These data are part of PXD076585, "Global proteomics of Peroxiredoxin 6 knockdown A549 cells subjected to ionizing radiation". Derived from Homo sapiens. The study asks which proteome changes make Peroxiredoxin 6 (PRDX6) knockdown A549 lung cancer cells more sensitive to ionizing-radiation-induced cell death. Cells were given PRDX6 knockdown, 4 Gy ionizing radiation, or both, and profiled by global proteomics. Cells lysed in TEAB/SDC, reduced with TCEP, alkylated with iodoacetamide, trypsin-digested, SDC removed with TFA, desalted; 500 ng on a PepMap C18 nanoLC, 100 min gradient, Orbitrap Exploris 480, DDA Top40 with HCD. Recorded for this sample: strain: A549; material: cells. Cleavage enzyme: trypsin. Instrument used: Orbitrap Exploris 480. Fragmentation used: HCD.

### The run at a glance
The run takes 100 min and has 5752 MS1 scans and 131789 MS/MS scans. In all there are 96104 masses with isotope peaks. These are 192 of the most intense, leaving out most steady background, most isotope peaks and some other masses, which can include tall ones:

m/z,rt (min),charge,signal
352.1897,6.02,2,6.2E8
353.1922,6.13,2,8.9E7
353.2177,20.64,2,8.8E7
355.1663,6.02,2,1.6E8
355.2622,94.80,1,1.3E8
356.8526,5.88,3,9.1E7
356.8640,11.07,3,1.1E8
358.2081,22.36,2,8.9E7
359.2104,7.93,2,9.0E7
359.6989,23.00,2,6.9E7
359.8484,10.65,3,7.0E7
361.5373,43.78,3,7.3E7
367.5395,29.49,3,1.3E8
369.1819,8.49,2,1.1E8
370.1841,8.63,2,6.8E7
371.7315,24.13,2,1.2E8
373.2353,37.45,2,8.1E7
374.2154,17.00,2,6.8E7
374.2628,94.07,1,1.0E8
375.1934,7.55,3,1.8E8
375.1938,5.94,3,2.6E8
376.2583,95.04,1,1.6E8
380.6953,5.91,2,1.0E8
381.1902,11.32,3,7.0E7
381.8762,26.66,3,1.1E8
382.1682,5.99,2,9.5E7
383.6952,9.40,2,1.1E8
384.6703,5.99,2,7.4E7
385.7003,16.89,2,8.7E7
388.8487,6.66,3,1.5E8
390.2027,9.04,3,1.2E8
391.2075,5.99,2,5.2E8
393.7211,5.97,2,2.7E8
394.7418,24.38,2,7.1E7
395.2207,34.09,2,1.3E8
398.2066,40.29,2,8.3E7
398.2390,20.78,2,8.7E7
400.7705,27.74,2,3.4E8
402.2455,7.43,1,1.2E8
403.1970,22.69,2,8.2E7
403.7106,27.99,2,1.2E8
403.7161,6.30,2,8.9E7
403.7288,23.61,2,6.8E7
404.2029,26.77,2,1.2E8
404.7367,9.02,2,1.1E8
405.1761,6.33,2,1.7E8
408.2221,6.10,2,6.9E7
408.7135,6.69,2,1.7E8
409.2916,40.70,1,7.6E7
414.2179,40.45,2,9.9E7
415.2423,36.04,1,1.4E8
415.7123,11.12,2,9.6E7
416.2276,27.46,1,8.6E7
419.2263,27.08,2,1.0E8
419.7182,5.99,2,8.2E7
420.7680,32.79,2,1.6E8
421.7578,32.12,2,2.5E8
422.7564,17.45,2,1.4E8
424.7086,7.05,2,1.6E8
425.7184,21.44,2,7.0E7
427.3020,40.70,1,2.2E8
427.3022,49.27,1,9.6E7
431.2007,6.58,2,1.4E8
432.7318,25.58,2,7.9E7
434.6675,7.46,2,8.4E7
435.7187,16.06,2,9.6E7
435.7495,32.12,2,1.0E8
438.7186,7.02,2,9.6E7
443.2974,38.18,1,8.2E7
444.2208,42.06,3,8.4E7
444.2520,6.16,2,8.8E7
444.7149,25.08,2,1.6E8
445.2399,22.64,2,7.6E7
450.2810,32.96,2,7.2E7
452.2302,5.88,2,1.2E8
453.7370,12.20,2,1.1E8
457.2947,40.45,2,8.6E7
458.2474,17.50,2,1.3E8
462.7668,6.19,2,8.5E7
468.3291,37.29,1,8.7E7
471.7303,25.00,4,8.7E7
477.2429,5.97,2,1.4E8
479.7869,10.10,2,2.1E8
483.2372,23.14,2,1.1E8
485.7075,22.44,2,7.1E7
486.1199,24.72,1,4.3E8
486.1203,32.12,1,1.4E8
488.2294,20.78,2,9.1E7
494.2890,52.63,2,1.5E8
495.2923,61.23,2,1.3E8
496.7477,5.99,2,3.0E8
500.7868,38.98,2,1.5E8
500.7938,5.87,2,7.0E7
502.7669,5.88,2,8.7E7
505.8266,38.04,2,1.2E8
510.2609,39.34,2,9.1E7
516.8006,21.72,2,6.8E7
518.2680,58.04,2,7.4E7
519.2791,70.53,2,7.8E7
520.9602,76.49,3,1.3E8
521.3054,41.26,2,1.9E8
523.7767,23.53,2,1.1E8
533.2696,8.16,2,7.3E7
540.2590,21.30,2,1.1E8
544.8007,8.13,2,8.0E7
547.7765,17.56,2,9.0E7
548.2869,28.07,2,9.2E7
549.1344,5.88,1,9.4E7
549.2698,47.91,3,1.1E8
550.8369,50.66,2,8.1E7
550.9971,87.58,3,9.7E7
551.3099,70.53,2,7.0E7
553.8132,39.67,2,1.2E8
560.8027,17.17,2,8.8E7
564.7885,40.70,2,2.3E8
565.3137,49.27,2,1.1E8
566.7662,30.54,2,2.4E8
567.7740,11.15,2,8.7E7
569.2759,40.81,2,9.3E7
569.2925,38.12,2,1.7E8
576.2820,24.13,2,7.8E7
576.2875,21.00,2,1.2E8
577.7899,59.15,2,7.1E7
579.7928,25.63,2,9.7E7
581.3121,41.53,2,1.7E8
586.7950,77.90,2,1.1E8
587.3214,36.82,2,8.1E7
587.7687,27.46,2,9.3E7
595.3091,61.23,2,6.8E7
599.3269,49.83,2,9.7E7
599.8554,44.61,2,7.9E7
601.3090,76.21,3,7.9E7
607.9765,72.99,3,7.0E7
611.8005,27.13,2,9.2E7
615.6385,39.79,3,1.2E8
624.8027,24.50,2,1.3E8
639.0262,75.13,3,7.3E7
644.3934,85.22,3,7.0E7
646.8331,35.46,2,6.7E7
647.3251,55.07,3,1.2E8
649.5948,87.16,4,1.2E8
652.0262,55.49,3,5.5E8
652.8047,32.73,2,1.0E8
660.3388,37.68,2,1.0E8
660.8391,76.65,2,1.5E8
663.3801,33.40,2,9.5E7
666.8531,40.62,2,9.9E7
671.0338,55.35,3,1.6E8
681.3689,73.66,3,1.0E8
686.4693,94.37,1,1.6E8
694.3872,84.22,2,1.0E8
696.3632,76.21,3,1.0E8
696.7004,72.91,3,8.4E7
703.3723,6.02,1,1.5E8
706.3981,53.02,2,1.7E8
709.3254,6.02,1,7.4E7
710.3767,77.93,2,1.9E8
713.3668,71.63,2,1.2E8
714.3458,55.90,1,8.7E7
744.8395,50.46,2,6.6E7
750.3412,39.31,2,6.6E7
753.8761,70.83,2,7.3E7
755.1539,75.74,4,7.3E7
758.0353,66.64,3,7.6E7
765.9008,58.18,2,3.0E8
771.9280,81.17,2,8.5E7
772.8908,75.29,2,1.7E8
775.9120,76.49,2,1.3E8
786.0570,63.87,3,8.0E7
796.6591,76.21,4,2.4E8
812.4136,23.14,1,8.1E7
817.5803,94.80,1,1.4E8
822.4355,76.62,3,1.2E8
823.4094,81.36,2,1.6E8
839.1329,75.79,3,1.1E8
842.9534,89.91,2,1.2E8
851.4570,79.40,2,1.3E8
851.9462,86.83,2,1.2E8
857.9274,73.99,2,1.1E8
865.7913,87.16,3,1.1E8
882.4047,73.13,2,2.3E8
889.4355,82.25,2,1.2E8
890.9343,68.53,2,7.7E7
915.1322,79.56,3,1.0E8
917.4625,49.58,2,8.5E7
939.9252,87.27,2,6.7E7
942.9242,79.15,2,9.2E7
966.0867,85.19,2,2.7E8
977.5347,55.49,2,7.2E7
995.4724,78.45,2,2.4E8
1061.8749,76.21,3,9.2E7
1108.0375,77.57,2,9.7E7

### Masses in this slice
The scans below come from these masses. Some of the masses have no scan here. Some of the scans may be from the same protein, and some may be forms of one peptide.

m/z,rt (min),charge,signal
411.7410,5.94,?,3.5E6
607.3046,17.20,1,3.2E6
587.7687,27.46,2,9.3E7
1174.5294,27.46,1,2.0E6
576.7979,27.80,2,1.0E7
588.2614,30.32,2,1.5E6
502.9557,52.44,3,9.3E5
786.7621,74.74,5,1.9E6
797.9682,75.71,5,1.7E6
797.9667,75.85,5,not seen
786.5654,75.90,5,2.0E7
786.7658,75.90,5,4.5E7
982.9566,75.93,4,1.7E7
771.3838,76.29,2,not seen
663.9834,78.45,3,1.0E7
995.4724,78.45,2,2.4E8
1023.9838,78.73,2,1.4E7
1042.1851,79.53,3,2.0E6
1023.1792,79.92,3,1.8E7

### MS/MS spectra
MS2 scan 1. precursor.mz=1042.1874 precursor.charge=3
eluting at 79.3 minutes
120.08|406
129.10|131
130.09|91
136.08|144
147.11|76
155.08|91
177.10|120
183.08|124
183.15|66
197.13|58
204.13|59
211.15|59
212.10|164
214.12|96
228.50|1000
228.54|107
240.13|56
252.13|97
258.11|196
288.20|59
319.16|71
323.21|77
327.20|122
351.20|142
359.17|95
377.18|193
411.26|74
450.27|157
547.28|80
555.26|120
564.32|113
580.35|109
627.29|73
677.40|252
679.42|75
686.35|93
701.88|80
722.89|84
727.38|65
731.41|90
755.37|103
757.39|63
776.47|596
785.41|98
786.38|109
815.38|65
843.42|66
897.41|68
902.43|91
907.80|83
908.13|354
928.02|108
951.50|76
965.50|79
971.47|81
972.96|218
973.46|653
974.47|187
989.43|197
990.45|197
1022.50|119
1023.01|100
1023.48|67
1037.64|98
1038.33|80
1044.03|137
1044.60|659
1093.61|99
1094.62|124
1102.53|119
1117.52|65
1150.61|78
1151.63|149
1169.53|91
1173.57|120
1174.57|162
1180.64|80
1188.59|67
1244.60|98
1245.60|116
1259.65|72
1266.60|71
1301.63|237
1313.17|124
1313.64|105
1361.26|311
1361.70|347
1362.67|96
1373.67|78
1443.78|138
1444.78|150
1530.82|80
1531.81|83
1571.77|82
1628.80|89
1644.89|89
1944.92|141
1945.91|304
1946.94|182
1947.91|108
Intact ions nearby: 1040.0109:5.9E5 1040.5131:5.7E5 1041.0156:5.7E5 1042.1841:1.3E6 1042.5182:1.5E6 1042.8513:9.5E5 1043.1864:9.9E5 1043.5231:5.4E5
Marked peaks: y1 +K = 147.11; y2 +D[Carbamidomethyl] = 319.16; y6 = 815.38; y8 +SS = 989.43; y9 +I = 1102.53; y10 +A = 1173.57; y11 +A = 1244.60; y12 +G = 1301.63; y19 = 1944.92; y19++ = 972.96; y20++ +V = 1022.50; b3 +EAG = 258.11; b8 = 755.37; b12 = 1180.64; y1-H2O = 129.10; y1-NH3 = 130.09; b2-H2O = 183.08; a8 = 727.38; immonium F = 120.08; immonium Y = 136.08; y10 isotope = 1174.57; y11 isotope = 1245.60; y19 isotope = 1945.91
Best match: EAGFPPGVVNIVPGYGPTAGAAISSHMDID[Carbamidomethyl]K
Estimated confidence: less likely, 30%
Close rivals: EAGFPPGVVNIVPGYGPTAGAAISSHMD[Carbamidomethyl]IDK, less likely, 5%; something unlisted, more likely than not, 65%
Source protein: Aldehyde dehydrogenase 1A1 (ALDH1A1, P00352), if the peptide is right

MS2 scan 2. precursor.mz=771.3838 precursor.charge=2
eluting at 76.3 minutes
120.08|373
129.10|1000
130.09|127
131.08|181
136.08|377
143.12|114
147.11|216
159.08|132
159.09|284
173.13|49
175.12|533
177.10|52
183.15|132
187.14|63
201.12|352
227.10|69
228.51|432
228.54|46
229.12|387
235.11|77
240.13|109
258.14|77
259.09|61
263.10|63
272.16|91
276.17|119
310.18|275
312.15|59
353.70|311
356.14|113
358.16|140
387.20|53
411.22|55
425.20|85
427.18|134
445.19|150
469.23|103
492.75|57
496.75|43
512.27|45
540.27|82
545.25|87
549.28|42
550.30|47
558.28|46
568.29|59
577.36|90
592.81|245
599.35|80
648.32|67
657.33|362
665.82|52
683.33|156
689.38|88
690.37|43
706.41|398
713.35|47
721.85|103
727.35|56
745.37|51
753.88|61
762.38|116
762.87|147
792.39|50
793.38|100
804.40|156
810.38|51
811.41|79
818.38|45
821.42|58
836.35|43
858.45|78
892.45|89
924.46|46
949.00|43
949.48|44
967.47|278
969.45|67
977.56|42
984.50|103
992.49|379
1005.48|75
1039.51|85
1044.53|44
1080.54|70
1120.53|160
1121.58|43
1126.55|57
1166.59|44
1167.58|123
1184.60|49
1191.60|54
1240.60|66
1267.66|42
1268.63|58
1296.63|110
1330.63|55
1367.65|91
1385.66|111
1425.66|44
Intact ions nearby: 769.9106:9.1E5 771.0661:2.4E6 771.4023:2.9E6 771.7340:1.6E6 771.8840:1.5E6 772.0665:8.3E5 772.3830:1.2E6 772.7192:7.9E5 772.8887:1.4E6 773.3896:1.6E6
Marked peaks: y1 +R = 175.12; y4 +FVR = 577.36; y5 +E = 706.41; y6 +D = 821.42; y6++ = 411.22; y7 +Y = 984.50; y7++ = 492.75; y8++ +I = 549.28; y9 +S = 1184.60; y9++ = 592.81; y10++ +E = 657.33; y11++ +E = 721.85; b2 +VE = 229.12; b3 +E = 358.16; b4 +S = 445.19; b5 +I = 558.28; b11 = 1367.65; y5-NH3 = 689.38; y6-NH3 = 804.40; y7-NH3 = 967.47; y8-NH3 = 1080.54; y9-H2O = 1166.59; y9-NH3 = 1167.58; y10-NH3 = 1296.63; y10-H2O++ = 648.32; y11-NH3 = 1425.66; y11-NH3++ = 713.35; b4-H2O = 427.18; b5-H2O = 540.27; a2 = 201.12; parent-H2O++ = 762.38; parent-NH3++ = 762.87; internal EE = 259.09; immonium F = 120.08; immonium Y = 136.08
Best match: VEESIYDEFVRR
Estimated confidence: almost certain, 99%
Close rivals: none close
Source protein: Aldehyde dehydrogenase 1A1 (ALDH1A1, P00352)

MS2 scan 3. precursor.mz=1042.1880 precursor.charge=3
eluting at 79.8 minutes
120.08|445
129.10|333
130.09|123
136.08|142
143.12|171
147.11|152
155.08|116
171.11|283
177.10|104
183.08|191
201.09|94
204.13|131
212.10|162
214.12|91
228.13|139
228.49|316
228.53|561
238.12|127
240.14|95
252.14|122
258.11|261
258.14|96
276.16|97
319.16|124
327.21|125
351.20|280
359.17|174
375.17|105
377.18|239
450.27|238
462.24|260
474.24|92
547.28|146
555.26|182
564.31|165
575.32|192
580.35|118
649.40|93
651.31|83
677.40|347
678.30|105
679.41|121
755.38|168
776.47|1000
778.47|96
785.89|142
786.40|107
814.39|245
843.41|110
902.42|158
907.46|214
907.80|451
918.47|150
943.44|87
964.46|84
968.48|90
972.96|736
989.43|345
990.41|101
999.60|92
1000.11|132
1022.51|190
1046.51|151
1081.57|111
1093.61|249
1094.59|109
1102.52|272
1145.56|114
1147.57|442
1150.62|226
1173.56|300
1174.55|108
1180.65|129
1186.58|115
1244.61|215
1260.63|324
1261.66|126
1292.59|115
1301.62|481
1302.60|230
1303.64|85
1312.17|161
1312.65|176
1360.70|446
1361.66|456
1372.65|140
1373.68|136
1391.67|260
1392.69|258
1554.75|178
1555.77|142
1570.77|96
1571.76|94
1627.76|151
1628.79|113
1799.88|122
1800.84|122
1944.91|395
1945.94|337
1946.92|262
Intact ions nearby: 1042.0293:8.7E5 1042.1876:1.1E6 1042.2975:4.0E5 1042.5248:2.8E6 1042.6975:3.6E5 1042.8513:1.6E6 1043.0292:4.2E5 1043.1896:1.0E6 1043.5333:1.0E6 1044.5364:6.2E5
Marked peaks: y1 +K = 147.11; y2 +D[Carbamidomethyl] = 319.16; y4 +DI = 547.28; y5 +M = 678.30; y7 +SH = 902.42; y8 +S = 989.43; y9 +I = 1102.52; y10 +A = 1173.56; y11 +A = 1244.61; y12 +G = 1301.62; y12++ = 651.31; y13 +A = 1372.65; y15 +PT = 1570.77; y15++ = 785.89; y16 +G = 1627.76; y16++ = 814.39; y19 +PGY = 1944.91; y19++ = 972.96; y20++ +V = 1022.51; y26++ = 1312.17; y27++ +P = 1360.70; b2 +EA = 201.09; b3 +G = 258.11; b8 = 755.38; b10 +VN = 968.48; b11 +I = 1081.57; b12 +V = 1180.65; y1-H2O = 129.10; y1-NH3 = 130.09; y19-NH3++ = 964.46; y26-NH3++ = 1303.64; b2-H2O = 183.08; internal PPG = 252.14; internal VNI = 327.21; internal PPGV = 351.20; internal PPGVV = 450.27; internal PPGVVN = 564.31; internal PGVVNI = 580.35; immonium F = 120.08; immonium Y = 136.08
Best match: EAGFPPGVVNIVPGYGPTAGAAISSHMDID[Carbamidomethyl]K
Estimated confidence: more likely than not, 65%
Close rivals: something unlisted, less likely, 35%
Source protein: Aldehyde dehydrogenase 1A1 (ALDH1A1, P00352), if the peptide is right

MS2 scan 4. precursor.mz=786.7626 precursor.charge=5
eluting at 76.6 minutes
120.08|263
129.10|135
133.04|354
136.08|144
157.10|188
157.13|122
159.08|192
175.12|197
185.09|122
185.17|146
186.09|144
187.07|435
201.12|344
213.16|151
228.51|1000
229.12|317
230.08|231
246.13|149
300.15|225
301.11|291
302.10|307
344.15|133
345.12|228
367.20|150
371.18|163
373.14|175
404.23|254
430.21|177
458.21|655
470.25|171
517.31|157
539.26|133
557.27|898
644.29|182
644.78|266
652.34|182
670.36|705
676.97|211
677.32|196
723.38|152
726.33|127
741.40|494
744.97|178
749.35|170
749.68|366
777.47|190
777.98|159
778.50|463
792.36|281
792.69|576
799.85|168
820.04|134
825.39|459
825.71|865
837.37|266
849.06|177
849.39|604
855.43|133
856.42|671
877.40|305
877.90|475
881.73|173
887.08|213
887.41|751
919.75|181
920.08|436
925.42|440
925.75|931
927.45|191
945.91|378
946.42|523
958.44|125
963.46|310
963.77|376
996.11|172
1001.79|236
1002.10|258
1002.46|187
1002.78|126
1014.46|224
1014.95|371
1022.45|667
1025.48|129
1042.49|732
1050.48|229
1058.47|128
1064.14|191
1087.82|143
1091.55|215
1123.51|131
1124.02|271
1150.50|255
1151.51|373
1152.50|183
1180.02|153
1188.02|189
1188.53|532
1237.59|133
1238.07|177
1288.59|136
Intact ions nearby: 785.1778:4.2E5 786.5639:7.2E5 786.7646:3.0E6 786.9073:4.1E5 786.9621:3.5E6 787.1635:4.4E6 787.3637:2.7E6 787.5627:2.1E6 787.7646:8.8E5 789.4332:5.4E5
Marked peaks: y1 +R = 175.12; y4 +AAS = 404.23; y5 +I = 517.31; y7 +C[Carbamidomethyl]C[Carbamidomethyl] = 837.37; y9 +GQ = 1022.45; y10 +Q[Deamidated] = 1151.51; y11++ +H = 644.78; y13++ +FY = 799.85; y14++ +V = 849.39; y15++ +G = 877.90; y16++ +H = 946.42; y17++ +H = 1014.95; y17+++ = 676.97; y18++ +A = 1050.48; y19++ +F = 1124.02; y19+++ = 749.68; y20++ +E = 1188.53; y20+++ = 792.69; y21++ +V = 1238.07; y21+++ = 825.71; y23+++ +NA = 887.41; y24+++ +D = 925.75; y26+++ +DL = 1001.79; y27+++ +A = 1025.48; b2 +SP = 185.09; b3 +C[Carbamidomethyl] = 345.12; b4 +I = 458.21; b5 +V = 557.27; b6 +L = 670.36; b7 +A = 741.40; b8 +D = 856.42; b9 +A = 927.45; b10 +D = 1042.49; y20-NH3++ = 1180.02; b5-H2O = 539.26; b6-H2O = 652.34; b7-H2O = 723.38; a2 = 157.10; a4 = 430.21; internal AS = 159.08; internal IV-CO = 185.17; internal NA = 186.09; internal AD = 187.07; internal DL-CO = 201.12; internal IV = 213.16; internal DL = 229.12; internal DN = 230.08; internal LAD = 300.15; internal DNA = 301.11; internal DLD = 344.15; internal PC[Carbamidomethyl]I = 371.18; internal ADAD = 373.14; internal PC[Carbamidomethyl]IV = 470.25; immonium F = 120.08; immonium C(cam) = 133.04; immonium Y = 136.08
Best match: SPC[Carbamidomethyl]IVLADADLDNAVEFAHHGVFYHQ[Deamidated]GQC[Carbamidomethyl]C[Carbamidomethyl]IAASR
Estimated confidence: highly likely, 90%
Close rivals: none close
Source protein: Aldehyde dehydrogenase 1A1 (ALDH1A1, P00352)

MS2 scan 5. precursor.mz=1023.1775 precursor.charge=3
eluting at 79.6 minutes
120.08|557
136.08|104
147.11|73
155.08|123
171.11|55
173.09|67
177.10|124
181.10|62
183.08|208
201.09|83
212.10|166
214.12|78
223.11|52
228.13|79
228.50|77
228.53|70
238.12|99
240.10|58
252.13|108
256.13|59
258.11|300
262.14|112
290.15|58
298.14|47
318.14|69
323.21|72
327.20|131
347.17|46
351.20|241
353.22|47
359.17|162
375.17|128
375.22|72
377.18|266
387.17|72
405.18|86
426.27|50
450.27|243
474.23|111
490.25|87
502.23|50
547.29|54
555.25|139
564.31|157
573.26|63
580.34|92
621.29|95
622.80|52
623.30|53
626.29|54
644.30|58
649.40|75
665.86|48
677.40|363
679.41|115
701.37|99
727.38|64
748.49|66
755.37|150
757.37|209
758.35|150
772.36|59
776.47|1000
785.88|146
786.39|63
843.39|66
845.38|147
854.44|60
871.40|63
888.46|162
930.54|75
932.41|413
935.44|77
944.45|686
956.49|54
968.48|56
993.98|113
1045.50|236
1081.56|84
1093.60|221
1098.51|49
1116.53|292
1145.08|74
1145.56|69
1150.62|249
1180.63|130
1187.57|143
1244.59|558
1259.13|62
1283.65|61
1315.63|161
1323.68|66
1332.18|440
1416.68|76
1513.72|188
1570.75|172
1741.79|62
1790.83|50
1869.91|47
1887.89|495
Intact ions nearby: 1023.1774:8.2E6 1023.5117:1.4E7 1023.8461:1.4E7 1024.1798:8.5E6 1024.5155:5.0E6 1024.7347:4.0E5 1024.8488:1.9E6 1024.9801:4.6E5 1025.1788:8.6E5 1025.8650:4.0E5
Marked peaks: y1 +K = 147.11; y2 +D = 262.14; y3 +I = 375.22; y4 +D = 490.25; y5 +M = 621.29; y6 +H = 758.35; y7 +S = 845.38; y8 +S = 932.41; y9 +I = 1045.50; y10 +A = 1116.53; y11 +A = 1187.57; y12 +G = 1244.59; y12++ = 622.80; y13 +A = 1315.63; y14 +T = 1416.68; y15 +P = 1513.72; y15++ = 757.37; y16 +G = 1570.75; y16++ = 785.88; y18 +GY = 1790.83; y19 +P = 1887.89; y19++ = 944.45; y20++ +V = 993.98; y26++ = 1283.65; y27++ +P = 1332.18; y29+++ +GF = 956.49; b2 +EA = 201.09; b3 +G = 258.11; b4 +F = 405.18; b5 +P = 502.23; b8 +PGV = 755.37; b9 +V = 854.44; b10 +N = 968.48; b11 +I = 1081.56; b12 +V = 1180.63; y19-H2O++ = 935.44; y27-NH3++ = 1323.68; b2-H2O = 183.08; b3-H2O = 240.10; b4-H2O = 387.17; a2 = 173.09; a4 = 377.18; a5 = 474.23; a8 = 727.38; internal PG = 155.08; internal VN = 214.12; internal NI = 228.13; internal GPT-H2O = 238.12; internal PPG = 252.13; internal GPT = 256.13; internal PGY = 318.14; internal VNI = 327.20; internal PPGV = 351.20; internal PGVV = 353.22; internal PGYG = 375.17; internal VVNI = 426.27; internal PPGVV = 450.27; internal PPGVVN = 564.31; internal PGYGPT = 573.26; internal PGVVNI = 580.34; immonium F = 120.08; immonium Y = 136.08; y12++ isotope = 623.30
Best match: EAGFPPGVVNIVPGYGPTAGAAISSHMDIDK
Estimated confidence: almost certain, 99%
Close rivals: none close
Source protein: Aldehyde dehydrogenase 1A1 (ALDH1A1, P00352)

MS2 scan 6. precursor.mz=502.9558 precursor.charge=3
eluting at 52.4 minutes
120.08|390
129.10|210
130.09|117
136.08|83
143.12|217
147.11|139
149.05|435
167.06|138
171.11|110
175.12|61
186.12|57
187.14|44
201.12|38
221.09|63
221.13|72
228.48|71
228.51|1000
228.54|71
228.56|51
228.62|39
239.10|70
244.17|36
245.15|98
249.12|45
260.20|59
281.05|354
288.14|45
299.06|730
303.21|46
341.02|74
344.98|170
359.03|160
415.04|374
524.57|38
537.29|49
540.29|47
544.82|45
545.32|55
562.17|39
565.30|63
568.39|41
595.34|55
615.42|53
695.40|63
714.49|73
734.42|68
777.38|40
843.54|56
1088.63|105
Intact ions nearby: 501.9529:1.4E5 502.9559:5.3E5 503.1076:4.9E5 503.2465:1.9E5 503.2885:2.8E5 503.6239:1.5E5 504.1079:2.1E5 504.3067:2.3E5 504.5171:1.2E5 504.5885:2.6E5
Marked peaks: y1 +K = 147.11; y2 +I = 260.20; y3++ +L = 187.14; y5 +GK[Carbamidomethyl] = 615.42; y6 +V = 714.49; y7 +E = 843.54; y10 +GST = 1088.63; y10++ = 544.82; y11++ +T = 595.34; b2 +VA = 171.11; y1-H2O = 129.10; y1-NH3 = 130.09; y13-H2O++ = 695.40; a2 = 143.12; immonium F = 120.08; y10++ isotope = 545.32
Best match: VAFTGSTEVGK[Carbamidomethyl]LIK
Estimated confidence: more likely than not, 70%
Close rivals: something unlisted, less likely, 30%
Source protein: Aldehyde dehydrogenase 1A1 (ALDH1A1, P00352), if the peptide is right

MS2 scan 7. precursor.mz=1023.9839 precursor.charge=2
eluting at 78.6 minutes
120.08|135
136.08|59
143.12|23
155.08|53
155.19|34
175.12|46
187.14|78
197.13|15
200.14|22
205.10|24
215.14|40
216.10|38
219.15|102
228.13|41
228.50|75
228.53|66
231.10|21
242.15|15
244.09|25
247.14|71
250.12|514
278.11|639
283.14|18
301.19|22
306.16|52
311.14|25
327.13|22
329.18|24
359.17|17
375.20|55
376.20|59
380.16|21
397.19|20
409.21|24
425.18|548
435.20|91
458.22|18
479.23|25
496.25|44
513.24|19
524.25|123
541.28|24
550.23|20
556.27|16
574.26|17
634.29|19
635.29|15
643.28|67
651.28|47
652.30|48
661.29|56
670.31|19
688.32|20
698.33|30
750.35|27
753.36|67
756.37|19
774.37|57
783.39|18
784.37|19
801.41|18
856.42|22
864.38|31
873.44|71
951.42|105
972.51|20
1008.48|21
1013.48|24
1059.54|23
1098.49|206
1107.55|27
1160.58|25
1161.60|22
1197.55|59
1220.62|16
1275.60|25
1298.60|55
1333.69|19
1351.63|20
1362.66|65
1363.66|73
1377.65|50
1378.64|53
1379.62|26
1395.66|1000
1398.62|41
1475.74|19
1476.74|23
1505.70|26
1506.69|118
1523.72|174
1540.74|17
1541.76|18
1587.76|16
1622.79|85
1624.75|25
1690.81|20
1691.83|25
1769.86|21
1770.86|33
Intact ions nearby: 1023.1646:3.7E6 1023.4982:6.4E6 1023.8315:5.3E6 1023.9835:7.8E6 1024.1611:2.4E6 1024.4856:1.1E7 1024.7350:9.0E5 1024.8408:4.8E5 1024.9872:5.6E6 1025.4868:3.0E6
Marked peaks: y1 +R = 175.12; y2 +M = 306.16; y3 +E = 435.20; y4 +D = 550.23; y5 +T = 651.28; y6 +V = 750.35; y7 +N = 864.38; y8 +S = 951.42; y9 +F = 1098.49; y10 +V = 1197.55; y11 +T = 1298.60; y12 +P = 1395.66; y12++ = 698.33; y13 +Q = 1523.72; y14 +V = 1622.79; y15 +F = 1769.86; b2 +[Carbamidomethyl]-GY = 278.11; b3 +F = 425.18; b4 +V = 524.25; b5 +Q = 652.30; y12-H2O = 1377.65; y13-H2O = 1505.70; y13-NH3 = 1506.69; y13-H2O++ = 753.36; b5-NH3 = 635.29; a2 = 250.12; a3 = 397.19; a4 = 496.25; internal VQ-CO = 200.14; internal FV-CO = 219.15; internal VQ = 228.13; internal FV = 247.14; internal YF-CO = 283.14; internal YF = 311.14; internal FVQ = 375.20; immonium F = 120.08; immonium Y = 136.08; y12-H2O isotope = 1378.64; y15 isotope = 1770.86
Best match: [Carbamidomethyl]-GYFVQPTVFSNVTDEMR
Estimated confidence: more likely than not, 70%
Close rivals: something unlisted, less likely, 30%
Source protein: Aldehyde dehydrogenase 1A1 (ALDH1A1, P00352), if the peptide is right

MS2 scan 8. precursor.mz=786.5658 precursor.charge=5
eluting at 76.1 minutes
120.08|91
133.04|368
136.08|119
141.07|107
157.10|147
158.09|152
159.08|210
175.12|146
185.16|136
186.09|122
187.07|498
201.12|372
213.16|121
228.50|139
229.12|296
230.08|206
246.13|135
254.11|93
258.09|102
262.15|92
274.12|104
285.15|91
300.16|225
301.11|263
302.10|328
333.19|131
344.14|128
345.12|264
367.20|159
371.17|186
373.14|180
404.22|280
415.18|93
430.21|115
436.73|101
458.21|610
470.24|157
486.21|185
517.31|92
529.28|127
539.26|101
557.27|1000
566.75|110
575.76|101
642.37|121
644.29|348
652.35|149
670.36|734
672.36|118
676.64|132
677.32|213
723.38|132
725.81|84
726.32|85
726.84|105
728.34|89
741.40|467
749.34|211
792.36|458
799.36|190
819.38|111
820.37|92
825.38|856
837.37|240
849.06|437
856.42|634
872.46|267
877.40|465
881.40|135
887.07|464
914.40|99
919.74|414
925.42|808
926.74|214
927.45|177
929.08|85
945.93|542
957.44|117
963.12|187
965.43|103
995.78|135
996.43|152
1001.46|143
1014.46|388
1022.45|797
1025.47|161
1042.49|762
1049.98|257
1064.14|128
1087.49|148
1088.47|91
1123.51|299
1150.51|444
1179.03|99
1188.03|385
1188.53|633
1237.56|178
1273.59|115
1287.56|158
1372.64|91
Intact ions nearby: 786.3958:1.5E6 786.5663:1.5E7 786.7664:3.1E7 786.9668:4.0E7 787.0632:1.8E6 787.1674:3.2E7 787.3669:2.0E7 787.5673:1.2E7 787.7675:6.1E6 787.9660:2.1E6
Relative to scan 4, the neutral mass is about 0.98 Da lighter. Recurring here: that scan's b8, b9, b10, y1, y4, y5, y7 and y9. Moved by the same mass, divided by the ion's charge: scan 4's y10 to 1150.51, y11++ to 644.29, y13++ to 799.36, y15++ to 877.40, y16++ to 945.93.
Marked peaks: y1 +R = 175.12; y2 +S = 262.15; y3 +A = 333.19; y4 +A = 404.22; y5 +I = 517.31; y7 +C[Carbamidomethyl]C[Carbamidomethyl] = 837.37; y8 +Q = 965.43; y9 +G = 1022.45; y10 +Q = 1150.51; y10++ = 575.76; y11 +H = 1287.56; y11++ = 644.29; y12++ +Y = 725.81; y13++ +F = 799.36; y15++ +GV = 877.40; y16++ +H = 945.93; y17++ +H = 1014.46; y17+++ = 676.64; y18++ +A = 1049.98; y19++ +F = 1123.51; y19+++ = 749.34; y20++ +E = 1188.03; y20+++ = 792.36; y21++ +V = 1237.56; y21+++ = 825.38; y22+++ +A = 849.06; y23+++ +N = 887.07; y24+++ +D = 925.42; y25+++ +L = 963.12; y26+++ +D = 1001.46; b3 +SPC[Carbamidomethyl] = 345.12; b4 +I = 458.21; b5 +V = 557.27; b6 +L = 670.36; b7 +A = 741.40; b8 +D = 856.42; b9 +A = 927.45; b10 +D = 1042.49; y1-NH3 = 158.09; y10-H2O++ = 566.75; y20-H2O++ = 1179.03; b5-H2O = 539.26; b6-H2O = 652.35; b7-H2O = 723.38; a2 = 157.10; a4 = 430.21; a5 = 529.28; a6 = 642.37; internal AS-H2O = 141.07; internal AS = 159.08; internal IV-CO = 185.16; internal NA = 186.09; internal AD = 187.07; internal DL-CO = 201.12; internal IV = 213.16; internal DL = 229.12; internal DN = 230.08; internal C[Carbamidomethyl]I-CO = 246.13; internal PC[Carbamidomethyl] = 258.09; internal C[Carbamidomethyl]I = 274.12; internal NAV = 285.15; internal LAD = 300.16; internal DNA = 301.11; internal DAD = 302.10; internal DLD = 344.14; internal ADAD = 373.14; internal DADL = 415.18; internal PC[Carbamidomethyl]IV = 470.24; immonium F = 120.08; immonium C(cam) = 133.04; immonium Y = 136.08; y12++ isotope = 726.32; y20++ isotope = 1188.53
Best match: SPC[Carbamidomethyl]IVLADADLDNAVEFAHHGVFYHQGQC[Carbamidomethyl]C[Carbamidomethyl]IAASR
Estimated confidence: almost certain, 98%
Close rivals: none close
Source protein: Aldehyde dehydrogenase 1A1 (ALDH1A1, P00352)

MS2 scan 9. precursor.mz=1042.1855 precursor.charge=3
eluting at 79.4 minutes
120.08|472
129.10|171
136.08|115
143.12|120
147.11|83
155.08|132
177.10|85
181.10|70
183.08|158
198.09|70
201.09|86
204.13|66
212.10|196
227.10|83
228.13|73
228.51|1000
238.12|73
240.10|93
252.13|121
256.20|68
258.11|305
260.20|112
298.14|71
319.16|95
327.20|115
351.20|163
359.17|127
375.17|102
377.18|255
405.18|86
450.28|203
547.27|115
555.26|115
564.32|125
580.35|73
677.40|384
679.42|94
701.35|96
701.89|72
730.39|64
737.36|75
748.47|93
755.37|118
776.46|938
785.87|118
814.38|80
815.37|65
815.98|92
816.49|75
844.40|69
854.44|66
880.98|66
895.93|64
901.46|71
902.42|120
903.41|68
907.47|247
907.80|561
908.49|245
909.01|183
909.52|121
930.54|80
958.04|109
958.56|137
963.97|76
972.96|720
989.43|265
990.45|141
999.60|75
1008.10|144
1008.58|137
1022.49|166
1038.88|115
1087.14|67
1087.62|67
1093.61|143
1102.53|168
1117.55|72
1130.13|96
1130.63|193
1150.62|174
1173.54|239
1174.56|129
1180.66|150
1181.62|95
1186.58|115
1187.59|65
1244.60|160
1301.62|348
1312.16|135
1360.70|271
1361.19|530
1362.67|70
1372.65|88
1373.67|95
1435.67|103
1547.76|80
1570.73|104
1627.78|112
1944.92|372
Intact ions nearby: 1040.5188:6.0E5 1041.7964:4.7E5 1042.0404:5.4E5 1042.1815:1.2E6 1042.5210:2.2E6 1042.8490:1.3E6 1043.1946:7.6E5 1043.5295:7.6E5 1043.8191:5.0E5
Against scan 5, the neutral mass is about 57.02 Da heavier. Recurring here: scan 5's b2, b3, b4, b8, b9 and y1. Shifted by that mass: scan 5's y2 to 319.16, y4 to 547.27, y6 to 815.37, y7 to 902.42, y8 to 989.43.
Marked peaks: y1 +K = 147.11; y2 +D[Carbamidomethyl] = 319.16; y4 +DI = 547.27; y6 +HM = 815.37; y7 +S = 902.42; y8 +S = 989.43; y9 +I = 1102.53; y10 +A = 1173.54; y11 +A = 1244.60; y12 +G = 1301.62; y13 +A = 1372.65; y14++ +T = 737.36; y15 +P = 1570.73; y15++ = 785.87; y16 +G = 1627.78; y16++ = 814.38; y17++ +Y = 895.93; y19 +PG = 1944.92; y19++ = 972.96; y20++ +V = 1022.49; y26++ = 1312.16; y27++ +P = 1360.70; b2 +EA = 201.09; b3 +G = 258.11; b4 +F = 405.18; b8 = 755.37; b9 +V = 854.44; y1-H2O = 129.10; y19-H2O++ = 963.97; b2-H2O = 183.08; b3-H2O = 240.10; a4 = 377.18; internal PPG = 252.13; internal VNI = 327.20; internal PPGV = 351.20; internal PGYG = 375.17; internal PPGVVN = 564.32; immonium F = 120.08; immonium Y = 136.08; y27++ isotope = 1361.19
Best match: EAGFPPGVVNIVPGYGPTAGAAISSHMDID[Carbamidomethyl]K
Estimated confidence: more likely than not, 65%
Close rivals: EAGFPPGVVNIVPGYGPTAGAAISSHMD[Carbamidomethyl]IDK, less likely, 5%; something unlisted, less likely, 30%
Source protein: Aldehyde dehydrogenase 1A1 (ALDH1A1, P00352), if the peptide is right

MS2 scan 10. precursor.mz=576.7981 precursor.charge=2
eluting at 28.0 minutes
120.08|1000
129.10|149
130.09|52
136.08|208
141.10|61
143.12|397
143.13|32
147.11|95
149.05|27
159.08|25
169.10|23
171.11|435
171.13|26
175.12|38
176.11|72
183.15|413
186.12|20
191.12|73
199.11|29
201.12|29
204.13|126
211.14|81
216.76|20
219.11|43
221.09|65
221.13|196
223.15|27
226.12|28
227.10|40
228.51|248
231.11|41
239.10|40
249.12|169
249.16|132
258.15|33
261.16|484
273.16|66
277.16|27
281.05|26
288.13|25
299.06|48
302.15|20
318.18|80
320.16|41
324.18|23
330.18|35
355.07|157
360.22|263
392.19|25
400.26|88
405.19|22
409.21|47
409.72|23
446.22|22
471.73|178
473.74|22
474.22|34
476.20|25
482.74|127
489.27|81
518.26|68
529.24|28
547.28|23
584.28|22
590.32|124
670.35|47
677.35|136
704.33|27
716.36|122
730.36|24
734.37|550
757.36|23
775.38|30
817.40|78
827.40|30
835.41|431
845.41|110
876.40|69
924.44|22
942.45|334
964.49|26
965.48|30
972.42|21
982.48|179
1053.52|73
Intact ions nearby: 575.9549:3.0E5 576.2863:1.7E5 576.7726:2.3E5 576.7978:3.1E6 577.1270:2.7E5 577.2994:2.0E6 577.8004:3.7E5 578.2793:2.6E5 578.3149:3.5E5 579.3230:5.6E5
Marked peaks: y1 +K = 147.11; y2 +G = 204.13; y4 +E[Carbamidomethyl]V = 489.27; y5 +T = 590.32; y6 +S = 677.35; y7 +G = 734.37; y8 +T = 835.41; y9 +F = 982.48; y10 +A = 1053.52; b2 +VA = 171.11; b3 +F = 318.18; y1-H2O = 129.10; y1-NH3 = 130.09; y2-H2O = 186.12; y7-H2O = 716.36; y8-H2O = 817.40; y8-H2O++ = 409.21; y9-H2O++ = 482.74; y10-H2O++ = 518.26; a2 = 143.12; internal TG = 159.08; internal AF-CO = 191.12; internal AF = 219.11; internal FT-CO = 221.13; internal FT-H2O = 231.11; internal FT = 249.12; internal AFT-H2O = 302.15; internal AFT = 320.16; internal STE[Carbamidomethyl]V = 474.22; immonium F = 120.08
Best match: VAFTGSTE[Carbamidomethyl]VGK
Estimated confidence: less likely, 20%
Close rivals: VAFTGSTEVGK[Carbamidomethyl], less likely, 10%; something unlisted, more likely than not, 70%
Source protein: Aldehyde dehydrogenase 1A1 (ALDH1A1, P00352), if the peptide is right

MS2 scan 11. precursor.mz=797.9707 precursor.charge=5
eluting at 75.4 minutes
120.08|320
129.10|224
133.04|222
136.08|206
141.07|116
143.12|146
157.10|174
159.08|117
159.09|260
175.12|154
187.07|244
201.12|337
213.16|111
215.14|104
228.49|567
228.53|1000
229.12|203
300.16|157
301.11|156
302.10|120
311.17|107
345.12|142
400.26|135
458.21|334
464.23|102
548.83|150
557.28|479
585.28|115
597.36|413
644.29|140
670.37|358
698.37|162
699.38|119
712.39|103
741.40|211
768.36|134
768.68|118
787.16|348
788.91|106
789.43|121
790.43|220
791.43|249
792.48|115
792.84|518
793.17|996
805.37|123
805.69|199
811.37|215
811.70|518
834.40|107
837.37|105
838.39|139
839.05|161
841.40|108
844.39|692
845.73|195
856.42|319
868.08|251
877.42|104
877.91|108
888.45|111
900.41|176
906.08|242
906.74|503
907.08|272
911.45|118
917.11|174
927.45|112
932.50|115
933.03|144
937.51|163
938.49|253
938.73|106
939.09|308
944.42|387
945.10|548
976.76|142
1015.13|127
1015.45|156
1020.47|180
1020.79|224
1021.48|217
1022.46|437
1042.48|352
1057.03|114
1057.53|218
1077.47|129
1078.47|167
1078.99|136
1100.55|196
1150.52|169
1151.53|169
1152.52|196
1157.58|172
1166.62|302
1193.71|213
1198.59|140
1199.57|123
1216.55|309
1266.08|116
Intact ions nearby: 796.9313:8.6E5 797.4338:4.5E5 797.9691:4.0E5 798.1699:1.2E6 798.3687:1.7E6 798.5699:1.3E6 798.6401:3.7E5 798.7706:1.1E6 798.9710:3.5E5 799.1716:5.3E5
Marked peaks: y1 +R = 175.12; y7 = 837.37; y9 +GQ = 1022.46; y10 +Q = 1150.52; y11++ +H = 644.29; y15+++ = 585.28; y18++ +AH[Carbamidomethyl]H = 1078.47; y19+++ +F = 768.36; y20++ +E = 1216.55; y20+++ = 811.37; y21++ +V = 1266.08; y21+++ = 844.39; y22+++ +A = 868.08; y23+++ +N = 906.08; y24+++ +D = 944.42; y26+++ +DL = 1020.47; b3 +SPC[Carbamidomethyl] = 345.12; b4 +I = 458.21; b5 +V = 557.28; b6 +L = 670.37; b7 +A = 741.40; b8 +D = 856.42; b9 +A = 927.45; b10 +D = 1042.48; b24+++ = 900.41; a2 = 157.10; internal LAD = 300.16; internal DNA = 301.11; internal DAD = 302.10; immonium F = 120.08; immonium C(cam) = 133.04; immonium Y = 136.08; y20+++ isotope = 811.70; y10 isotope = 1151.53
Best match: SPC[Carbamidomethyl]IVLADADLDNAVEFAH[Carbamidomethyl]HGVFYHQGQC[Carbamidomethyl]C[Carbamidomethyl]IAASR
Estimated confidence: less likely, 25%
Close rivals: SPC[Carbamidomethyl]IVLADADLDNAVEFAHH[Carbamidomethyl]GVFYHQGQC[Carbamidomethyl]C[Carbamidomethyl]IAASR, less likely, 25%; SPC[Carbamidomethyl]IVLADADLDNAVE[Carbamidomethyl]FAHHGVFYHQGQC[Carbamidomethyl]C[Carbamidomethyl]IAASR, less likely, 15%; something unlisted, less likely, 35%
Source protein: Aldehyde dehydrogenase 1A1 (ALDH1A1, P00352), if the peptide is right

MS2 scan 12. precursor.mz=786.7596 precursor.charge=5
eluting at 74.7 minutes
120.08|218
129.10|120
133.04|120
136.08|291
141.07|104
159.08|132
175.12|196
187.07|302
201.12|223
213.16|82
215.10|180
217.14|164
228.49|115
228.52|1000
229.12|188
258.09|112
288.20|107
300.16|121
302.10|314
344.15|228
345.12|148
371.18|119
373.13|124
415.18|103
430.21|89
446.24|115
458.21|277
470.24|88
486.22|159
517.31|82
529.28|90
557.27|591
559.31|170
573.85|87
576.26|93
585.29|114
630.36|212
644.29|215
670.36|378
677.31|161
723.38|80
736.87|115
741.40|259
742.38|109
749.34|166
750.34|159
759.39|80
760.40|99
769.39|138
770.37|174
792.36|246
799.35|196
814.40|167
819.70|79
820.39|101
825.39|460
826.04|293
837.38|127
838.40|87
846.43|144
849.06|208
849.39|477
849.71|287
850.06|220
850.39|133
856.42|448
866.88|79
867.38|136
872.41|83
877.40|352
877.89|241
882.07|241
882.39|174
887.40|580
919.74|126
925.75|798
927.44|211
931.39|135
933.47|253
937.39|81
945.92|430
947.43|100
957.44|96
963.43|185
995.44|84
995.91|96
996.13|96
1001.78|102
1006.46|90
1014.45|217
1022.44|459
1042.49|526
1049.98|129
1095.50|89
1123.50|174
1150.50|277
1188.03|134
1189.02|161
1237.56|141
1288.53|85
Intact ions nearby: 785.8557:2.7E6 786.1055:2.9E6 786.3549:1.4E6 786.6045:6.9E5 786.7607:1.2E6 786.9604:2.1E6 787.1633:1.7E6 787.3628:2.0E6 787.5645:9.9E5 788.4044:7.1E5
The same precursor as scan 4, but 2 min earlier. A modification may sit on another residue here, which would move the fragments between the two sites. The peaks in common include that scan's b10, y1, y5, y7, y9, y23+++, y24+++ and y26+++.
Marked peaks: y1 +R = 175.12; y5 = 517.31; y7 +C[Carbamidomethyl]C[Carbamidomethyl] = 837.38; y9 +GQ = 1022.44; y10 +Q = 1150.50; y11++ +H = 644.29; y13++ +FY = 799.35; y15++ +GV = 877.40; y16++ +H = 945.92; y17++ +H = 1014.45; y18++ +A = 1049.98; y19++ +F = 1123.50; y19+++ = 749.34; y20++ +E = 1188.03; y20+++ = 792.36; y21++ +V = 1237.56; y21+++ = 825.39; y22+++ +A = 849.06; y23+++ +N[Deamidated] = 887.40; y24+++ +D = 925.75; y25+++ +L = 963.43; y26+++ +D = 1001.78; b3 +SPC[Carbamidomethyl] = 345.12; b4 +I = 458.21; b5 +V = 557.27; b6 +L = 670.36; b7 +A = 741.40; b8 +D = 856.42; b10 +AD = 1042.49; b25+++ = 927.44; y8-H2O = 947.43; b7-H2O = 723.38; a5 = 529.28; internal AS-H2O = 141.07; internal AS = 159.08; internal AD = 187.07; internal DL-CO = 201.12; internal IV = 213.16; internal DL = 229.12; internal PC[Carbamidomethyl] = 258.09; internal LAD = 300.16; internal DAD = 302.10; internal DLD = 344.15; internal ADAD = 373.13; internal DADL = 415.18; internal PC[Carbamidomethyl]IV = 470.24; immonium F = 120.08; immonium C(cam) = 133.04; immonium Y = 136.08; y22+++ isotope = 849.39
Best match: SPC[Carbamidomethyl]IVLADADLDN[Deamidated]AVEFAHHGVFYHQGQC[Carbamidomethyl]C[Carbamidomethyl]IAASR
Estimated confidence: more likely than not, 70%
Close rivals: SPC[Carbamidomethyl]IVLADADLDNAVEFAHHGVFYHQGQC[Carbamidomethyl]C[Carbamidomethyl]IAASR with an M+1 precursor, less likely, 25%
Source protein: Aldehyde dehydrogenase 1A1 (ALDH1A1, P00352)

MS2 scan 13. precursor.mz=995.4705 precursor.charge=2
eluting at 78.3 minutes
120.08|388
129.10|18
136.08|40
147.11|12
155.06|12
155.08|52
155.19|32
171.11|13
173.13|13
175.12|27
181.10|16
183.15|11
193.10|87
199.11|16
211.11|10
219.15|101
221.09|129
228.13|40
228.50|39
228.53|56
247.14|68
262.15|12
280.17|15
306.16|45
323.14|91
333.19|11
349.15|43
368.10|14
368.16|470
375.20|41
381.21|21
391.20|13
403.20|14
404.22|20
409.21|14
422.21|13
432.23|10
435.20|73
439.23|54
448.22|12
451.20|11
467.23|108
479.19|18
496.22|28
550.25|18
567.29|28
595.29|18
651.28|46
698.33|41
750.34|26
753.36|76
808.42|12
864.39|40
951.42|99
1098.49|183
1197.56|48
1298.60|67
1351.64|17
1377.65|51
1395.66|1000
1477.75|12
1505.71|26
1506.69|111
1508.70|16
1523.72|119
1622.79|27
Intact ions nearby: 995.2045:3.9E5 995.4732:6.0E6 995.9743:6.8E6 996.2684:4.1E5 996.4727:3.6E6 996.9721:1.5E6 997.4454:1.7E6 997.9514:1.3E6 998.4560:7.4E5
Marked peaks: y1 +R = 175.12; y2 +M = 306.16; y3 +E = 435.20; y5 +TD = 651.28; y6 +V = 750.34; y7 +N = 864.39; y8 +S = 951.42; y9 +F = 1098.49; y10 +V = 1197.56; y11 +T = 1298.60; y12 +P = 1395.66; y12++ = 698.33; y13 +Q = 1523.72; y14 +V = 1622.79; b2 +GY = 221.09; b3 +F = 368.16; b4 +V = 467.23; b5 +Q = 595.29; y12-H2O = 1377.65; y13-H2O = 1505.71; y13-NH3 = 1506.69; y13-H2O++ = 753.36; a2 = 193.10; a4 = 439.23; a5 = 567.29; internal PT-CO = 171.11; internal PT-H2O = 181.10; internal PT = 199.11; internal FV-CO = 219.15; internal VQ = 228.13; internal FV = 247.14; internal FSN = 349.15; internal FVQ = 375.20; internal VFSN = 448.22; immonium F = 120.08; immonium Y = 136.08
Best match: GYFVQPTVFSNVTDEMR
Estimated confidence: almost certain, 99%
Close rivals: none close
Source protein: Aldehyde dehydrogenase 1A1 (ALDH1A1, P00352)

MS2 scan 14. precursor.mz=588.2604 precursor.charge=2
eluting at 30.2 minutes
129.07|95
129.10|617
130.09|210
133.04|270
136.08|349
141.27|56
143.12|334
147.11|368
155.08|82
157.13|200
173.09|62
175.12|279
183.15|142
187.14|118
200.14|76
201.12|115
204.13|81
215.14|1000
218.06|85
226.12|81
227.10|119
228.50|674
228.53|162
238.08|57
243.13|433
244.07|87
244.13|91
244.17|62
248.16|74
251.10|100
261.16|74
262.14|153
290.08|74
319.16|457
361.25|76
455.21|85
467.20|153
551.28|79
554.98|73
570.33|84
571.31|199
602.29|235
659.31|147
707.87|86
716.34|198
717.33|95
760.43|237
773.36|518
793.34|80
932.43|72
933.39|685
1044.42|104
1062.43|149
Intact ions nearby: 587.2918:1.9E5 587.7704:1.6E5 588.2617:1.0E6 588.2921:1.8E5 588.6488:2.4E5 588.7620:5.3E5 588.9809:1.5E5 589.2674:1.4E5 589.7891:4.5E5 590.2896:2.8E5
Marked peaks: y1 +K = 147.11; y2 +N[Deamidated] = 262.14; y3 +G = 319.16; y5 +PW = 602.29; y6 +G = 659.31; y7 +G = 716.34; y8 +G = 773.36; y9 +C[Carbamidomethyl] = 933.39; y9++ = 467.20; y10 +E = 1062.43; b2 +LE = 243.13; y1-H2O = 129.10; y1-NH3 = 130.09; y10-H2O = 1044.42; a2 = 215.14; internal GP = 155.08; internal C[Carbamidomethyl]G = 218.06; internal EC[Carbamidomethyl] = 290.08; immonium C(cam) = 133.04
Best match: LEC[Carbamidomethyl]GGGPWGN[Deamidated]K
Estimated confidence: almost certain, 98%
Close rivals: none close
Source protein: Aldehyde dehydrogenase 1A1 (ALDH1A1, P00352)

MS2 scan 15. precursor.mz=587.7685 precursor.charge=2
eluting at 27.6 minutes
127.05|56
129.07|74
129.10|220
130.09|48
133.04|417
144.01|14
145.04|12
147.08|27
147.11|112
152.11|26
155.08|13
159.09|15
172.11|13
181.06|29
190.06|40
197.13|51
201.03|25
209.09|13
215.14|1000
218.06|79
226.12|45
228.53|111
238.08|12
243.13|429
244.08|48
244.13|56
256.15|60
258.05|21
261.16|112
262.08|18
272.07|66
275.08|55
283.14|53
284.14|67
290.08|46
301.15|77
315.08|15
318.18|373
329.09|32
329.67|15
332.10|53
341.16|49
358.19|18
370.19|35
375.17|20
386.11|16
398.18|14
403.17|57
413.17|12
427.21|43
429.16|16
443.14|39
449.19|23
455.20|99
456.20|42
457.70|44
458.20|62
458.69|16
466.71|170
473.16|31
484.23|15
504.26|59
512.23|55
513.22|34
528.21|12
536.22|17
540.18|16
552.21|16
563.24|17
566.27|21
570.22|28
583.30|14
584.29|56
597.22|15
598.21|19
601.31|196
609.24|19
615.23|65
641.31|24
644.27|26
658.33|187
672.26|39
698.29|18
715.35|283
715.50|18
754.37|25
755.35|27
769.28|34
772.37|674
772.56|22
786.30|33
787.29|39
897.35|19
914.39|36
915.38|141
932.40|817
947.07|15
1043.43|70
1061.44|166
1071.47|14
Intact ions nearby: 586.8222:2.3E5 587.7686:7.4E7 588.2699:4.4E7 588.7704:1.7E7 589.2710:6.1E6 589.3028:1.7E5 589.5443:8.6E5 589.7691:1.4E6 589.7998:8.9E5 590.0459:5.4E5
Compared with scan 14, the neutral mass is about 0.98 Da lighter. The peaks in common include scan 14's b2 and y1. Moved by the same mass: that scan's y2 to 261.16, y3 to 318.18, y5 to 601.31, y6 to 658.33, y7 to 715.35.
Marked peaks: y1 +K = 147.11; y2 +N = 261.16; y3 +G = 318.18; y4 +W = 504.26; y5 +P = 601.31; y5++ = 301.15; y6 +G = 658.33; y6++ = 329.67; y7 +G = 715.35; y8 +G = 772.37; y9 +C[Carbamidomethyl] = 932.40; y9++ = 466.71; y10 +E = 1061.44; b2 +LE = 243.13; b3 +C[Carbamidomethyl] = 403.17; y1-H2O = 129.10; y1-NH3 = 130.09; y5-NH3 = 584.29; y8-NH3 = 755.35; y9-NH3 = 915.38; y9-NH3++ = 458.20; y10-H2O = 1043.43; a2 = 215.14; a3 = 375.17; internal GP = 155.08; internal C[Carbamidomethyl]G-CO = 190.06; internal C[Carbamidomethyl]G = 218.06; internal PW-CO = 256.15; internal EC[Carbamidomethyl]-CO = 262.08; internal EC[Carbamidomethyl]-H2O = 272.07; internal C[Carbamidomethyl]GG = 275.08; internal PW = 284.14; internal EC[Carbamidomethyl] = 290.08; internal C[Carbamidomethyl]GGG = 332.10; internal GPW = 341.16; internal GGPW = 398.18; internal PWGN = 455.20; immonium C(cam) = 133.04; immonium W = 159.09
Best match: LEC[Carbamidomethyl]GGGPWGNK
Estimated confidence: almost certain, 99%
Close rivals: none close
Source protein: Aldehyde dehydrogenase 1A1 (ALDH1A1, P00352)

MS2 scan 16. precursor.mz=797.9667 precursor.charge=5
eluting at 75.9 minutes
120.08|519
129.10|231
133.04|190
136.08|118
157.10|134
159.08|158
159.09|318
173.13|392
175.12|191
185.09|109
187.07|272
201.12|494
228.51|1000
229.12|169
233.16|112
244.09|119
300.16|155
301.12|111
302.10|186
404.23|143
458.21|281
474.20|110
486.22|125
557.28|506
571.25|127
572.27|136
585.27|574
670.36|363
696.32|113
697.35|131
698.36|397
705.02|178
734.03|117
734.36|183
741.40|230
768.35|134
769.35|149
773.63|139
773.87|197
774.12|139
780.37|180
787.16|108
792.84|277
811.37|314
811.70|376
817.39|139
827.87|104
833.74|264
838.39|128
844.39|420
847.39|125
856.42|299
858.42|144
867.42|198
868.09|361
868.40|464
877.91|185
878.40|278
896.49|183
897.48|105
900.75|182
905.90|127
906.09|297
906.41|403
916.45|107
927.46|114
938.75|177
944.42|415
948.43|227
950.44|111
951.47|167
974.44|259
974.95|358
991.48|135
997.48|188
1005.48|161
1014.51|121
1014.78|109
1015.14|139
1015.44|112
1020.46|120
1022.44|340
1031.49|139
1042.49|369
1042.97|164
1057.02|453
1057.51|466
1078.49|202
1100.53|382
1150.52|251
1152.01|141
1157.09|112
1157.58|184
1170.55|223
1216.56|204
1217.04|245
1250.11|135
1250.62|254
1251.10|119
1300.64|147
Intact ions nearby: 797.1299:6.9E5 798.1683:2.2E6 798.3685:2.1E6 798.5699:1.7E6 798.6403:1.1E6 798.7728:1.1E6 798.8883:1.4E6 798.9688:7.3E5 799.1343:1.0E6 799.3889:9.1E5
Compared with scan 8, this peptide measures about 57.00 Da heavier. The peaks in common include scan 8's b7, b8, b9, b10, y1, y4, y9 and y10. Moved by the same mass, divided by the ion's charge: scan 8's y13++ to 827.87, y15++ to 905.90, y16++ to 974.44, y17++ to 1042.97, y18++ to 1078.49.
Marked peaks: y1 +R = 175.12; y4 +AAS = 404.23; y9 = 1022.44; y10 +Q = 1150.52; y13++ +FYH[Carbamidomethyl] = 827.87; y14+++ +V = 585.27; y15++ +G = 905.90; y16++ +H = 974.44; y17++ +H = 1042.97; y18++ +A = 1078.49; y19++ +F = 1152.01; y19+++ = 768.35; y20++ +E = 1216.56; y20+++ = 811.37; y21+++ +V = 844.39; y23+++ +NA = 906.09; y24+++ +D = 944.42; y26+++ +DL = 1020.46; b2 +SP = 185.09; b4 +C[Carbamidomethyl]I = 458.21; b5 +V = 557.28; b6 +L = 670.36; b7 +A = 741.40; b8 +D = 856.42; b9 +A = 927.46; b10 +D = 1042.49; y14-H2O++ = 868.40; a2 = 157.10; internal LAD = 300.16; internal DNA = 301.12; internal DAD = 302.10; immonium F = 120.08; immonium C(cam) = 133.04; immonium Y = 136.08
Best match: SPC[Carbamidomethyl]IVLADADLDNAVEFAHHGVFYH[Carbamidomethyl]QGQC[Carbamidomethyl]C[Carbamidomethyl]IAASR
Estimated confidence: about even, 60%
Close rivals: SPC[Carbamidomethyl]IVLADADLDNAVEFAHH[Carbamidomethyl]GVFYHQGQC[Carbamidomethyl]C[Carbamidomethyl]IAASR, less likely, 10%; something unlisted, less likely, 30%
Source protein: Aldehyde dehydrogenase 1A1 (ALDH1A1, P00352), if the peptide is right

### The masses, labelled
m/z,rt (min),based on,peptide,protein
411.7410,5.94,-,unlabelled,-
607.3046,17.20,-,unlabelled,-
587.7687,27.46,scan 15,LEC[Carbamidomethyl]GGGPWGNK,ALDH1A1
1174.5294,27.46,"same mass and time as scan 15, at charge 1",LEC[Carbamidomethyl]GGGPWGNK,ALDH1A1
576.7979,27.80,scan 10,VAFTGSTE[Carbamidomethyl]VGK (only a guess),"ALDH1A1, if the peptide is right"
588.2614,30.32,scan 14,LEC[Carbamidomethyl]GGGPWGN[Deamidated]K,ALDH1A1
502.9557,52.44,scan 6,VAFTGSTEVGK[Carbamidomethyl]LIK (uncertain),"ALDH1A1, if the peptide is right"
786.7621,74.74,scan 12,SPC[Carbamidomethyl]IVLADADLDN[Deamidated]AVEFAHHGVFYHQGQC[Carbamidomethyl]C[Carbamidomethyl]IAASR (uncertain),ALDH1A1
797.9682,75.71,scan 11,SPC[Carbamidomethyl]IVLADADLDNAVEFAH[Carbamidomethyl]HGVFYHQGQC[Carbamidomethyl]C[Carbamidomethyl]IAASR (only a guess),"ALDH1A1, if the peptide is right"
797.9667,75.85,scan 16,SPC[Carbamidomethyl]IVLADADLDNAVEFAHHGVFYH[Carbamidomethyl]QGQC[Carbamidomethyl]C[Carbamidomethyl]IAASR (uncertain),"ALDH1A1, if the peptide is right"
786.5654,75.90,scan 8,SPC[Carbamidomethyl]IVLADADLDNAVEFAHHGVFYHQGQC[Carbamidomethyl]C[Carbamidomethyl]IAASR,ALDH1A1
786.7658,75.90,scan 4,SPC[Carbamidomethyl]IVLADADLDNAVEFAHHGVFYHQ[Deamidated]GQC[Carbamidomethyl]C[Carbamidomethyl]IAASR,ALDH1A1
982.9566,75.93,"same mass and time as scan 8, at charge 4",SPC[Carbamidomethyl]IVLADADLDNAVEFAHHGVFYHQGQC[Carbamidomethyl]C[Carbamidomethyl]IAASR,ALDH1A1
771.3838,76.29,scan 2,VEESIYDEFVRR,ALDH1A1
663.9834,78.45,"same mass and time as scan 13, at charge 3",GYFVQPTVFSNVTDEMR,ALDH1A1
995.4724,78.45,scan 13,GYFVQPTVFSNVTDEMR,ALDH1A1
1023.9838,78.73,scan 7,[Carbamidomethyl]-GYFVQPTVFSNVTDEMR (uncertain),"ALDH1A1, if the peptide is right"
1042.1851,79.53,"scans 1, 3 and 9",EAGFPPGVVNIVPGYGPTAGAAISSHMDID[Carbamidomethyl]K (uncertain),"ALDH1A1, if the peptide is right"
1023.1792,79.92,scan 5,EAGFPPGVVNIVPGYGPTAGAAISSHMDIDK,ALDH1A1

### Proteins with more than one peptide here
- Scans 2, 4, 5, 8, 12, 13, 14 and 15: 5 peptides of Aldehyde dehydrogenase 1A1 (ALDH1A1, P00352). These scans cover residues 211-241, 274-308, 311-322 and 368-395 of its 501 residues. Scans 1, 3, 6, 7, 9, 10, 11 and 16 may belong here too.